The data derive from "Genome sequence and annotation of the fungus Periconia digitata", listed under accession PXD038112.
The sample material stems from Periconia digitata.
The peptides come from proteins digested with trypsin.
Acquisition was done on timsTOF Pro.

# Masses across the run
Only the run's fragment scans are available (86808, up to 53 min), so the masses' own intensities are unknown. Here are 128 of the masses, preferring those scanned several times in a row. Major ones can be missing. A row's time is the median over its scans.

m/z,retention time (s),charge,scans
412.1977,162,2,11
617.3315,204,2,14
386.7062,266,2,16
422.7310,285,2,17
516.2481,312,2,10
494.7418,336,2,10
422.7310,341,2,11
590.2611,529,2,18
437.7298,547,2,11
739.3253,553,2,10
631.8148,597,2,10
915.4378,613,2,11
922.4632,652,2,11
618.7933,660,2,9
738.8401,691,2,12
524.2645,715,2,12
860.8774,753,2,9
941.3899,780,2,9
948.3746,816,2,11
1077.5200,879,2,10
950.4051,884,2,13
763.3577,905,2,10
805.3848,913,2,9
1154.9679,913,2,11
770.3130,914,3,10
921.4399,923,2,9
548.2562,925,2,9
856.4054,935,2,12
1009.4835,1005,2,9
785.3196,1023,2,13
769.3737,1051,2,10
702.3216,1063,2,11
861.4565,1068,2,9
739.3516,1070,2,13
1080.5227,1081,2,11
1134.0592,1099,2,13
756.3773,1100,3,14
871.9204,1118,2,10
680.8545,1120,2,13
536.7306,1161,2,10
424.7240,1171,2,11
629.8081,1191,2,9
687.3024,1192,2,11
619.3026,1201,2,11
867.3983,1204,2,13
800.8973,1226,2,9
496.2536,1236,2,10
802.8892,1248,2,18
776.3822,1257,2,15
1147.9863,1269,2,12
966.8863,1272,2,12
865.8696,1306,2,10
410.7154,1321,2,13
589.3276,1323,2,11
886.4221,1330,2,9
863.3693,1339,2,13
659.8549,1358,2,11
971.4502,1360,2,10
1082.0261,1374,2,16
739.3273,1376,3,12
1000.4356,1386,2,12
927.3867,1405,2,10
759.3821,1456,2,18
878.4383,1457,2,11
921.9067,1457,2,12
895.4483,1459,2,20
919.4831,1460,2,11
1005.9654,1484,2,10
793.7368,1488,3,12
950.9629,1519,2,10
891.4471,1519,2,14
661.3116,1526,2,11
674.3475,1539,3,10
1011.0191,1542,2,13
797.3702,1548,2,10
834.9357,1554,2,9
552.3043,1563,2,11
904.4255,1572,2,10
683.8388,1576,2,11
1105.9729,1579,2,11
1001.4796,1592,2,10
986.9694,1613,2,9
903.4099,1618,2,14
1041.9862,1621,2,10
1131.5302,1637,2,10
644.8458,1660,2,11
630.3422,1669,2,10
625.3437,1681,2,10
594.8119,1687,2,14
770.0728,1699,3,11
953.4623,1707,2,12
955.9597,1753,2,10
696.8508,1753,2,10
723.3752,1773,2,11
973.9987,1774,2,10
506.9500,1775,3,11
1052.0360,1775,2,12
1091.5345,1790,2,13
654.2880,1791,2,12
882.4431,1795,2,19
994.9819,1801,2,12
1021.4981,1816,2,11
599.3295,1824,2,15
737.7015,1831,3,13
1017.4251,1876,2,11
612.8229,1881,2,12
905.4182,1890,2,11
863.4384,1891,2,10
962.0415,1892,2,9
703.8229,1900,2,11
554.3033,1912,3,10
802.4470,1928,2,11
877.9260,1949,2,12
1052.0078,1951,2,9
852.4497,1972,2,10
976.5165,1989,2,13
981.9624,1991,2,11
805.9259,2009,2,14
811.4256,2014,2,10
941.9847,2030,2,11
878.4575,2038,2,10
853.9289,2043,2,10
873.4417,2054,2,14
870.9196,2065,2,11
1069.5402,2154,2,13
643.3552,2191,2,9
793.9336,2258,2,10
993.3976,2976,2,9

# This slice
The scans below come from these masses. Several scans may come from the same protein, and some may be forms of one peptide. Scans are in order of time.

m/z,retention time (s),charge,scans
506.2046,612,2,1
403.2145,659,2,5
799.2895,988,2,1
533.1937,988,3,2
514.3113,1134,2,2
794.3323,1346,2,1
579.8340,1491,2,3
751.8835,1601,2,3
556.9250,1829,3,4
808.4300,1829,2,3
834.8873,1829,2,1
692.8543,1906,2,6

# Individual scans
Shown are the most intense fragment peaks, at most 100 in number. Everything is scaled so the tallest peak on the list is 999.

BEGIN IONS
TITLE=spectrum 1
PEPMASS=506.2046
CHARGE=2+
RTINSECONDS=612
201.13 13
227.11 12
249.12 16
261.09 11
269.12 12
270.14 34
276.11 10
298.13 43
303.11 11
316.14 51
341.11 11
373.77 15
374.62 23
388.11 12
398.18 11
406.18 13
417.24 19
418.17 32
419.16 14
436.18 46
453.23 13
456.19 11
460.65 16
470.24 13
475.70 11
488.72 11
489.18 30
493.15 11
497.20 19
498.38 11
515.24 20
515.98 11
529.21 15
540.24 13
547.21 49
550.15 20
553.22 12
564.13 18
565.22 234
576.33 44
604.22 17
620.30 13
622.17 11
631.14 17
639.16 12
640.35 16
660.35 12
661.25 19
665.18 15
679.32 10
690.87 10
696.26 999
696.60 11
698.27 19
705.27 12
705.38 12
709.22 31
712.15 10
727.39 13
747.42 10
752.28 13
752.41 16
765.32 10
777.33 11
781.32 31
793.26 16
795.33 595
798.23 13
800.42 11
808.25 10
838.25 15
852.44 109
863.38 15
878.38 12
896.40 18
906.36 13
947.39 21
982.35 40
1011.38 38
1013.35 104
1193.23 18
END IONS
Labelled peaks: y3 = 436.18; y4 = 565.22; y5 = 696.26; y6 = 795.33; b3 = 316.14; b6 = 705.27; y3-18 = 418.17; y3-17 = 419.16; y4-18 = 547.21; y6-18 = 777.33; y7-18 = 878.38; b3-18 = 298.13; p-18^2 = 497.20; int(ME) = 261.09
Interpretation: DTVMEEC[+57.0215]K
Match probability: 0.99

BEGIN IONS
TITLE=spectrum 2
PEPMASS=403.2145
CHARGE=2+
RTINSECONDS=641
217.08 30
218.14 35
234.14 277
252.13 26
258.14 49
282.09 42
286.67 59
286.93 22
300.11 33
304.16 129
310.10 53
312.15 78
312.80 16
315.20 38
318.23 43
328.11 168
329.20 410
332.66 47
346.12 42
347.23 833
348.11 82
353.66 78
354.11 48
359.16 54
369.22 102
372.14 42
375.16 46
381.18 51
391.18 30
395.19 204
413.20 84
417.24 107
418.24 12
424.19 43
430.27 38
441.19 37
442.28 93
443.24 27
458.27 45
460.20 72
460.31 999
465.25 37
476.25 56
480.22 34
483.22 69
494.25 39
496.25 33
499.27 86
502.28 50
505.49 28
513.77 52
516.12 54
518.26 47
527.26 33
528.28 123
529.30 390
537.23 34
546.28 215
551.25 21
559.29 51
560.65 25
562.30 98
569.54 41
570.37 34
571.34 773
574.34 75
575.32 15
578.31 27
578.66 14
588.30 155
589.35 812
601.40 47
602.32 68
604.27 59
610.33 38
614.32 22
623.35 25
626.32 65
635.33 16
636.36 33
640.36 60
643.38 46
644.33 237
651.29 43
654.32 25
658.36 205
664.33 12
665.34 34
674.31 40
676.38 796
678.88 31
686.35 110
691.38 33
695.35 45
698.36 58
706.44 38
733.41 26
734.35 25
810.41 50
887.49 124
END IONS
Labelled peaks: y2 = 234.14; y3 = 347.23; y4 = 460.31; y5 = 589.35; y6 = 676.38; b2 = 217.08; b3 = 346.12; y5-18 = 571.34; y5-17^2 = 286.67; y6-18 = 658.36; b3-18 = 328.11; b4-18 = 441.19; int(SELL) = 443.24
Interpretation: ESELLSK
Match probability: 0.95

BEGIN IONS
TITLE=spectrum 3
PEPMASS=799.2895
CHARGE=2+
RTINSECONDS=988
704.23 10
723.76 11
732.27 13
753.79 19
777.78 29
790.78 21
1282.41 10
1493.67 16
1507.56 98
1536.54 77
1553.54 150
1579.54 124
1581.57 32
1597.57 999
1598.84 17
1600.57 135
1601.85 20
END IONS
Labelled peaks: y9 = 1282.41; p-17^2 = 790.78; p = 1597.57
Interpretation: DTVMEEC[+57.0215]KEEFK with an iron(III) ion in place of three protons (+52.911 Da); the site is not settled
Match probability: 0.40

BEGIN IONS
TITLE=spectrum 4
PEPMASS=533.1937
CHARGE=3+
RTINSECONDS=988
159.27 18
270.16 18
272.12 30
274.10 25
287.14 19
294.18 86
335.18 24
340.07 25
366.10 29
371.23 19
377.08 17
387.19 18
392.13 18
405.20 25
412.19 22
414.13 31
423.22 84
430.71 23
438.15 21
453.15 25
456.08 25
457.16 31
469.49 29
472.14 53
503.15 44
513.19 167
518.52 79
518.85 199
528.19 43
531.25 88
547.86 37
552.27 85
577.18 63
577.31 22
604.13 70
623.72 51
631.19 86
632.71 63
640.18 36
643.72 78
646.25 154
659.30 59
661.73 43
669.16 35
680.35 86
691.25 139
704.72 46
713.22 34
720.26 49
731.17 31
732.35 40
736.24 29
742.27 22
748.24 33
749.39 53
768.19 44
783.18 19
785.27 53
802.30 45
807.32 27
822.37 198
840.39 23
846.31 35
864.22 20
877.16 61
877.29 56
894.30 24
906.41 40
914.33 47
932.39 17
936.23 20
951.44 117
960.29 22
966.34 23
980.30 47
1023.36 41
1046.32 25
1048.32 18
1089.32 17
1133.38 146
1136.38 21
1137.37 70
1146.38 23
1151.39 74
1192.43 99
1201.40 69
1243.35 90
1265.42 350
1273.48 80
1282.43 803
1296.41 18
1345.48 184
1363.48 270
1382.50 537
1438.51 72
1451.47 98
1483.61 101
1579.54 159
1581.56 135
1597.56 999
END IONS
Labelled peaks: y2 = 294.18; y3 = 423.22; y4 = 552.27; y5 = 680.35; y6 = 840.39; y8 = 1151.39; y9 = 1282.43; y10^2 = 691.25; b8 = 1046.32; b11 = 1451.47; y6-18 = 822.37; y6-17^2 = 412.19; y7-18 = 951.44; y8-18 = 1133.38; y9-17 = 1265.42; y9-18^2 = 632.71; y10-18 = 1363.48; int(KEE) = 387.19
Interpretation: DTVMEEC[+57.0215]KEEFK and an iron(III) ion in place of three protons (+52.911 Da), position not fixed by the fragments
Match probability: 0.90

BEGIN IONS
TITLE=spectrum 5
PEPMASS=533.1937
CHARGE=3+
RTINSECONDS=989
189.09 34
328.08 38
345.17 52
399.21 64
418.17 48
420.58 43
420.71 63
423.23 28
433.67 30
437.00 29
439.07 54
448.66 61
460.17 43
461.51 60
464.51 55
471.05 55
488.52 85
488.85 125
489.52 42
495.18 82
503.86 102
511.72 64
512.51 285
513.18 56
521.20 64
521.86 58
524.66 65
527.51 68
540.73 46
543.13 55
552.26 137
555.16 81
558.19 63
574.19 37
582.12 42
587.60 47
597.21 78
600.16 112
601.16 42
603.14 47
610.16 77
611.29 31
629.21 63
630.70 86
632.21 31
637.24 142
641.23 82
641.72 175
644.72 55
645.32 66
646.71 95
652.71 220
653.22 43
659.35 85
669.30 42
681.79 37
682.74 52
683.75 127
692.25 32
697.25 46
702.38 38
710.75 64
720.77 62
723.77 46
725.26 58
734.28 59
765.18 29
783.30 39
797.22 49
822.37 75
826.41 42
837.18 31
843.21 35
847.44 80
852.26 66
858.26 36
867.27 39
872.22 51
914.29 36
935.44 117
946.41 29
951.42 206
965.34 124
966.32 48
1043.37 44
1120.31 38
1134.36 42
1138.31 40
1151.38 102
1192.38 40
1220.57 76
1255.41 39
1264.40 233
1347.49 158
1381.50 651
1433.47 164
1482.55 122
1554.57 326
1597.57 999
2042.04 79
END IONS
Labelled peaks: y3 = 423.23; y4 = 552.26; y6^2 = 420.71; y8 = 1151.38; y9^2 = 641.72; y10 = 1381.50; y11 = 1482.55; b10^2 = 652.71; y6-18 = 822.37; y7-18 = 951.42; y8-17 = 1134.36; y9-18 = 1264.40; y10-17^2 = 682.74; b11-18 = 1433.47; a2 = 189.09; p-17^3 = 527.51; p = 1597.57
Interpretation: DTVMEEC[+57.0215]KEEFK + an iron(III) ion in place of three protons (+52.911 Da) (site open)
Match probability: 0.90

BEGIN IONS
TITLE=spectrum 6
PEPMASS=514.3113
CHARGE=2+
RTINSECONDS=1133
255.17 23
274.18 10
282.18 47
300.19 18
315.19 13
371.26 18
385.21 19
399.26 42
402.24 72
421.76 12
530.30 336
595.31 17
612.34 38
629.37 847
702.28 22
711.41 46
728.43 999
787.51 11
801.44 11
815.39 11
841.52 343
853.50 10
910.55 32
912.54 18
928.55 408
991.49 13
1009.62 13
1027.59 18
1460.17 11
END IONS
Labelled peaks: y2 = 274.18; y3 = 402.24; y4 = 530.30; y5 = 629.37; y5^2 = 315.19; y6 = 728.43; y7 = 841.52; y8 = 928.55; b3 = 300.19; b4 = 399.26; b8 = 853.50; y3-17 = 385.21; y5-17 = 612.34; y6-17 = 711.41; y8-18 = 910.55; b3-18 = 282.18; a4 = 371.26
Interpretation: VSIVVQQVR
Match probability: 0.99

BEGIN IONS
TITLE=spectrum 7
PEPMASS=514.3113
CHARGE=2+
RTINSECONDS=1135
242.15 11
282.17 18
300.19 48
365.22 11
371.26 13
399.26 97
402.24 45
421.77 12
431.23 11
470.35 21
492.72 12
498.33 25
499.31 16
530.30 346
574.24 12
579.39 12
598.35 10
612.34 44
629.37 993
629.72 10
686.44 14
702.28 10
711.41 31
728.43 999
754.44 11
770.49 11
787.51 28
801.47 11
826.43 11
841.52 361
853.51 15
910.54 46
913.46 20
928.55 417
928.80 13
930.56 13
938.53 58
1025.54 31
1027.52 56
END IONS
Same precursor as scan 6 and at about the same time. Shared peaks include scan 6's b4, b8, y3, y4, y5, y6, y7 and y8.
Labelled peaks: y3 = 402.24; y4 = 530.30; y5 = 629.37; y6 = 728.43; y7 = 841.52; y8 = 928.55; b3 = 300.19; b4 = 399.26; b5 = 498.33; b7 = 754.44; b8 = 853.51; y5-17 = 612.34; y6-17 = 711.41; y8-18 = 910.54; a4 = 371.26
Interpretation: VSIVVQQVR
Match probability: 0.99

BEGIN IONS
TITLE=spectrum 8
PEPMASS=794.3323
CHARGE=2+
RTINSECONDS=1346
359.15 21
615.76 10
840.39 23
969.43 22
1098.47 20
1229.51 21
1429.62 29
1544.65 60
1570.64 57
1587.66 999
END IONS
Labelled peaks: y6 = 840.39; y7 = 969.43; y8 = 1098.47; y9 = 1229.51; y11 = 1429.62; b3 = 359.15; p = 1587.66
Interpretation: [+43.0058]-DTVMEEC[+57.0215]KEEFK
Match probability: 0.35

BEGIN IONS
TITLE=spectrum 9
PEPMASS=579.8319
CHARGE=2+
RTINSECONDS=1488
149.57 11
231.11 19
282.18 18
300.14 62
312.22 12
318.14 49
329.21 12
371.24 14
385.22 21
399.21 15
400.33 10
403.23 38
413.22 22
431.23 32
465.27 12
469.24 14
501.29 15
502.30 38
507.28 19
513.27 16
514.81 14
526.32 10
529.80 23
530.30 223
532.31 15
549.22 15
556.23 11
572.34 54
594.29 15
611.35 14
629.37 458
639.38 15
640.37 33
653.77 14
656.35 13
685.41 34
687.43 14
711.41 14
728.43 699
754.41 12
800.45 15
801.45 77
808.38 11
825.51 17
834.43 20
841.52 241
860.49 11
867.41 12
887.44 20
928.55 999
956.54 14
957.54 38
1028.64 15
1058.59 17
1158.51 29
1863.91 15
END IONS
Against scan 6, the neutral mass is about 131.04 Da heavier. Recurring here: that scan's y6, y7 and y8. Shifted by that mass: scan 6's b3 to 431.23 (b4 here), b4 to 530.30 (b5 here).
Labelled peaks: y6 = 728.43; y7 = 841.52; y8 = 928.55; b2 = 231.11; b3 = 318.14; b4 = 431.23; b5 = 530.30; b6 = 629.37; y3-17 = 385.22; y4-17 = 513.27; y6-17 = 711.41; b3-18 = 300.14; b4-18 = 413.22; b6-18 = 611.35
Interpretation: MVSIVVQQVR
Match probability: 0.99

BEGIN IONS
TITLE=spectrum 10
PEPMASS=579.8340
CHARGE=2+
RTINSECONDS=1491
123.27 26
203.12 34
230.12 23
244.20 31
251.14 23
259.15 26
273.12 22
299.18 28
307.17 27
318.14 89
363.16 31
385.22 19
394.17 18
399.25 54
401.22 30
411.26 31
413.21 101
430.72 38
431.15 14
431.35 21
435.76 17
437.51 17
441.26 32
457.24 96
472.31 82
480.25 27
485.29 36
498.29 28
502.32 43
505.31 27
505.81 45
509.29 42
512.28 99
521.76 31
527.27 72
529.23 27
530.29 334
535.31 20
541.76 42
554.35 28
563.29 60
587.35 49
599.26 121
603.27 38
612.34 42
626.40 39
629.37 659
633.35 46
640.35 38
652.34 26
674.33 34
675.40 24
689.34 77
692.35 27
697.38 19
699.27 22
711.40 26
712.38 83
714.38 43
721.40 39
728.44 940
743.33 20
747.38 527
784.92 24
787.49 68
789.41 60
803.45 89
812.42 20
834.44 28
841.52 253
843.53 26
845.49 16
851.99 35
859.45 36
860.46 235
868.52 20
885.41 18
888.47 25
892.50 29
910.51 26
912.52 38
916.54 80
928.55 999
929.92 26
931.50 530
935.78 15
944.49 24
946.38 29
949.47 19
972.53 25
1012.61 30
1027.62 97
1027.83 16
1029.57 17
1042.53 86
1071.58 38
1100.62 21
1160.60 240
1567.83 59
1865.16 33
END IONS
Same precursor as scan 9 and at about the same time. The peaks in common include that scan's b3, b5, b6, y6, y7 and y8.
Labelled peaks: y6 = 728.44; y7 = 841.52; y8 = 928.55; y9 = 1027.62; b3 = 318.14; b5 = 530.29; b6 = 629.37; y3-17 = 385.22; y5-17 = 612.34; y6-17 = 711.40; y9-18^2 = 505.31; y9-17^2 = 505.81; b4-18 = 413.21; b5-18 = 512.28; a2 = 203.12
Interpretation: MVSIVVQQVR
Match probability: 0.99

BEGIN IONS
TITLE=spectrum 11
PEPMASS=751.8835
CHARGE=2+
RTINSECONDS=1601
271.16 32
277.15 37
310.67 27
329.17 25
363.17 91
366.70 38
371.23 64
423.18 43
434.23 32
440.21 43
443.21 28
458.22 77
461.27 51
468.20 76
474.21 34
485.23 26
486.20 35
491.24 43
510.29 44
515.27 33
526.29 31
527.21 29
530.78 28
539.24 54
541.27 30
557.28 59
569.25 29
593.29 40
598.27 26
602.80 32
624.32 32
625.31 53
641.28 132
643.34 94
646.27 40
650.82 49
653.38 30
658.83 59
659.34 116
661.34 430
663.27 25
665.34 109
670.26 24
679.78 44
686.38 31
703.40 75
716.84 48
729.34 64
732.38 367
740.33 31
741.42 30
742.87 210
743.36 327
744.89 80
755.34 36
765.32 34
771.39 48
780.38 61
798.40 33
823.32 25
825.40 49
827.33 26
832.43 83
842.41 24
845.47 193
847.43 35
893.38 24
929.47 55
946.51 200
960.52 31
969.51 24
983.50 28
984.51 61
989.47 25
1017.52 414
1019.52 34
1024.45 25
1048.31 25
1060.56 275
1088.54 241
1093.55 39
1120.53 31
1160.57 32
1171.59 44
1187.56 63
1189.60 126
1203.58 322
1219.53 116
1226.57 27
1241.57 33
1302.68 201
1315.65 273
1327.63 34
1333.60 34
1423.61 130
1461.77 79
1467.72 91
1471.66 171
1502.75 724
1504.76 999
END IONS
Labelled peaks: y4 = 491.24; y6 = 661.34; y7 = 732.38; y7^2 = 366.70; y8 = 845.47; y9 = 946.51; y10 = 1060.56; y10^2 = 530.78; y11 = 1189.60; y12 = 1302.68; b4 = 443.21; b7 = 771.39; b8 = 842.41; y4-17 = 474.21; y6-18 = 643.34; y9-17 = 929.47; y11-18 = 1171.59; b5-18 = 539.24; b6-17 = 641.28; b8-17 = 825.40; p-18^2 = 742.87; p-17^2 = 743.36; p = 1502.75; int(LENT) = 458.22
Interpretation: AELENTIAGLQSEK
Match probability: 0.99

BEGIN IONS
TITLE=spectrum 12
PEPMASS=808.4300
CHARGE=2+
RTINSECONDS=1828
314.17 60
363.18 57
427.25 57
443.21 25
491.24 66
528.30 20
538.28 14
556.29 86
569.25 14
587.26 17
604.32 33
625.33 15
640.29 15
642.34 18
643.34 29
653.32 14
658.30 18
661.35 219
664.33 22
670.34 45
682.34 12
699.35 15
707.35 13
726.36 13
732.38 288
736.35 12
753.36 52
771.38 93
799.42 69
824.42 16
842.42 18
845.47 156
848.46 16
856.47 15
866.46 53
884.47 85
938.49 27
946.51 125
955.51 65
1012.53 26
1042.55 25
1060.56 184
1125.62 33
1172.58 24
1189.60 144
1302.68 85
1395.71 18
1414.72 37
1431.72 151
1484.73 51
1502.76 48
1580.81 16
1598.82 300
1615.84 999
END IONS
Compared with scan 11, this peptide measures about 113.09 Da heavier. Shared peaks include scan 11's y4, y6, y7, y8, y9, y10, y11 and y12. Shifted by that mass: that scan's b4 to 556.29 (b5 here), b7 to 884.47 (b8 here), b8 to 955.51 (b9 here).
Labelled peaks: y3 = 363.18; y4 = 491.24; y5 = 604.32; y6 = 661.35; y7 = 732.38; y8 = 845.47; y9 = 946.51; y10 = 1060.56; y11 = 1189.60; y12 = 1302.68; y13 = 1431.72; y14 = 1502.76; b3 = 314.17; b4 = 427.25; b5 = 556.29; b6 = 670.34; b7 = 771.38; b8 = 884.47; b9 = 955.51; b10 = 1012.53; y6-18 = 643.34; y10-18 = 1042.55; y11-17 = 1172.58; y13-18^2 = 707.35; b5-18 = 538.28; b8-18 = 866.46; a5 = 528.30; a6 = 642.34; a8 = 856.47; p-18^2 = 799.42; p = 1615.84; int(AELE) = 443.21
Interpretation: IAELENTIAGLQSEK
Match probability: 0.99

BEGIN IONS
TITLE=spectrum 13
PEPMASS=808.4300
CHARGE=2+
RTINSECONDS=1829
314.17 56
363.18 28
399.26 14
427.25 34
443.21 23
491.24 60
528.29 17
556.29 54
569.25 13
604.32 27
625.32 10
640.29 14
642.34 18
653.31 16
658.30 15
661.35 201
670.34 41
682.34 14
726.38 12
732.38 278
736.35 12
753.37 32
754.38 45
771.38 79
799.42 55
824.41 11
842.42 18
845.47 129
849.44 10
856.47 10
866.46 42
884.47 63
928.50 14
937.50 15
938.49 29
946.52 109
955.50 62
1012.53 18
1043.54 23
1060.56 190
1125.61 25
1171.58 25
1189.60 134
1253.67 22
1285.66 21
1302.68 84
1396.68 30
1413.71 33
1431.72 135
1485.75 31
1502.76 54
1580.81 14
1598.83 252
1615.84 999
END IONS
The same precursor as scan 12 and at about the same time. The peaks in common include that scan's y7, y8, y9, y10, y11, y12, y13 and y14.
Labelled peaks: y3 = 363.18; y4 = 491.24; y5 = 604.32; y6 = 661.35; y7 = 732.38; y8 = 845.47; y9 = 946.52; y10 = 1060.56; y11 = 1189.60; y12 = 1302.68; y13 = 1431.72; y14 = 1502.76; b3 = 314.17; b4 = 427.25; b5 = 556.29; b6 = 670.34; b7 = 771.38; b8 = 884.47; b9 = 955.50; b10 = 1012.53; b11 = 1125.61; b12 = 1253.67; y9-18 = 928.50; y10-17 = 1043.54; y11-18 = 1171.58; y12-17 = 1285.66; y13-18 = 1413.71; y14-17 = 1485.75; b6-17 = 653.31; b7-18 = 753.37; b8-18 = 866.46; b9-18 = 937.50; b9-17 = 938.49; a4 = 399.26; a8 = 856.47; p-18^2 = 799.42; p = 1615.84; int(AELE) = 443.21
Interpretation: IAELENTIAGLQSEK
Match probability: 0.99

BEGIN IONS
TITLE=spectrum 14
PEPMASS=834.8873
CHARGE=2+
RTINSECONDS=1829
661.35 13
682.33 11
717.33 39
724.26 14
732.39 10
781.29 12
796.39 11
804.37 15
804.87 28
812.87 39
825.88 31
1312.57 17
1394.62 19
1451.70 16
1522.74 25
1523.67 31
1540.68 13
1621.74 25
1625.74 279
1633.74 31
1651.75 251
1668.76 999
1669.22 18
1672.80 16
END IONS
Labelled peaks: y6 = 661.35; y7 = 732.39; p-18^2 = 825.88; p = 1668.76
Interpretation: IAELENTIAGLQSEK plus an iron(III) ion in place of three protons (+52.911 Da), site not determined
Match probability: 0.40

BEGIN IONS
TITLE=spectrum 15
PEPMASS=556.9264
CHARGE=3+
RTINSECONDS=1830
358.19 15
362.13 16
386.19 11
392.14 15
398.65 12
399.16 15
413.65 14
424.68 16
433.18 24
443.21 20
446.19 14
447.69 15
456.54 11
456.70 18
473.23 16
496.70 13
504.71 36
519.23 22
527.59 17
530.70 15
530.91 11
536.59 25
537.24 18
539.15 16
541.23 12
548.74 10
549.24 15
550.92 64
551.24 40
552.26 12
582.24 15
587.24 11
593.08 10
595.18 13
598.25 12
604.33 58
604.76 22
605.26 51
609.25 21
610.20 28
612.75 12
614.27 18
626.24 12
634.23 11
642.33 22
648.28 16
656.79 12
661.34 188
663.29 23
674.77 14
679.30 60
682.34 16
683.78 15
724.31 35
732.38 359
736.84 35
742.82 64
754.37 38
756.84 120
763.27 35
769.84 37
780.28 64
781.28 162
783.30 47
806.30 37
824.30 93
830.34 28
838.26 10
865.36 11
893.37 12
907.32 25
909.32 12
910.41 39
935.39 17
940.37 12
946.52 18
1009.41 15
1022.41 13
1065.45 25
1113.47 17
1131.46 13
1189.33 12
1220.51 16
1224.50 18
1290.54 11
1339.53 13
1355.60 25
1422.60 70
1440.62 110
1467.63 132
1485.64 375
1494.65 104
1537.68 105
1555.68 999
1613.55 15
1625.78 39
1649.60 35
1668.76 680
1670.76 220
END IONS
Compared with scan 12, this peptide measures about 52.91 Da heavier. Recurring here: that scan's y5, y6, y7 and y9. Moved by the same mass: scan 12's b7 to 824.30, b10 to 1065.45, y12 to 1355.60, y14 to 1555.68.
Labelled peaks: y5 = 604.33; y6 = 661.34; y7 = 732.38; y9 = 946.52; y12 = 1355.60; y13^2 = 742.82; y14 = 1555.68; y14^3 = 519.23; b7 = 824.30; b10 = 1065.45; y4-18 = 473.23; y7-17^2 = 358.19; y11-18 = 1224.50; y11-18^2 = 612.75; y13-17 = 1467.63; y14-18 = 1537.68; y14-17^2 = 769.84; b7-18 = 806.30; p-18^3 = 550.92; p-17^3 = 551.24; p = 1668.76
Interpretation: IAELENTIAGLQSEK with an iron(III) ion in place of three protons (+52.911 Da); the site is not settled
Match probability: 0.90

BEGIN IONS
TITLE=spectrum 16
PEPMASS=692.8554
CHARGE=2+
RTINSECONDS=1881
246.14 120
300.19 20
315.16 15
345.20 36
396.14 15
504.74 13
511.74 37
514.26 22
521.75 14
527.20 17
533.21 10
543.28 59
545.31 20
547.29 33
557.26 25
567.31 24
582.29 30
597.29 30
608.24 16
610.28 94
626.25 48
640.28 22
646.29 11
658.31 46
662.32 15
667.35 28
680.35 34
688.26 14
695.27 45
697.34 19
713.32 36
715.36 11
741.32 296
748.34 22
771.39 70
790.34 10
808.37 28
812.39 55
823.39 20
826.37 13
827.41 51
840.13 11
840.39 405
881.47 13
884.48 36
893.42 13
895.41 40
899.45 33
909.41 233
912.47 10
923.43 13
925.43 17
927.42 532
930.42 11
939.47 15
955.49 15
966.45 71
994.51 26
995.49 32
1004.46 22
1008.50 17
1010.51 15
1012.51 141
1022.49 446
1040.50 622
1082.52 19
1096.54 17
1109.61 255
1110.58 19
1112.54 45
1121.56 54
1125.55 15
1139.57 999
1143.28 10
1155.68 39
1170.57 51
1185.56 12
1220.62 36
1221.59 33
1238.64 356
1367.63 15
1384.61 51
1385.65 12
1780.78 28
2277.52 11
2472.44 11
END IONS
Labelled peaks: y2 = 246.14; y10 = 1170.57; b5 = 610.28; b6 = 741.32; b7 = 840.39; b8 = 927.42; b9 = 1040.50; b10 = 1139.57; b11 = 1238.64; b8-18 = 909.41; b9-18 = 1022.49; b9-18^2 = 511.74; b10-18 = 1121.56; b11-18 = 1220.62; a6 = 713.32; a7 = 812.39; a9 = 1012.51; int(VSI) = 300.19; int(EEH) = 396.14
Interpretation: TLEEHMVSIVVQ
Match probability: 0.98

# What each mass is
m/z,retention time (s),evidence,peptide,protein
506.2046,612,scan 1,DTVMEEC[+57.0215]K,Uncharacterized protein (A0A9W4UFV2)
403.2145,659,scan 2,ESELLSK,Uncharacterized protein (A0A9W4UFV2)
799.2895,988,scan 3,"DTVMEEC[+57.0215]KEEFK plus an iron(III) ion in place of three protons (+52.911 Da), site not determined (only a guess)","Uncharacterized protein (A0A9W4UFV2), if the peptide is right"
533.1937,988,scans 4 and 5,"DTVMEEC[+57.0215]KEEFK, carrying an iron(III) ion in place of three protons (+52.911 Da) at an undetermined site",Uncharacterized protein (A0A9W4UFV2)
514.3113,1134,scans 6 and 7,VSIVVQQVR,Uncharacterized protein (A0A9W4UFV2)
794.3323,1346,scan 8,[+43.0058]-DTVMEEC[+57.0215]KEEFK (only a guess),"Uncharacterized protein (A0A9W4UFV2), if the peptide is right"
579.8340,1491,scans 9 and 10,MVSIVVQQVR,Uncharacterized protein (A0A9W4UFV2)
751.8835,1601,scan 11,AELENTIAGLQSEK,Uncharacterized protein (A0A9W4UFV2)
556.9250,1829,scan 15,"IAELENTIAGLQSEK plus an iron(III) ion in place of three protons (+52.911 Da), site not determined",Uncharacterized protein (A0A9W4UFV2)
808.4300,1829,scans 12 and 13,IAELENTIAGLQSEK,Uncharacterized protein (A0A9W4UFV2)
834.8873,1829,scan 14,"IAELENTIAGLQSEK plus an iron(III) ion in place of three protons (+52.911 Da), site not determined (only a guess)","Uncharacterized protein (A0A9W4UFV2), if the peptide is right"
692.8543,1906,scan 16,TLEEHMVSIVVQ,Uncharacterized protein (A0A9W4UFV2)

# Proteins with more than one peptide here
- Scans 1, 2, 4, 5, 6, 7, 9, 10, 11, 12, 13, 15 and 16: 8 peptides of Uncharacterized protein (PDIGIT_LOCUS7175, A0A9W4UFV2). These scans cover residues 242-256, 264-275, 278-284 and 292-306 of its 1320 residues. Scans 3, 8 and 14 may belong here too.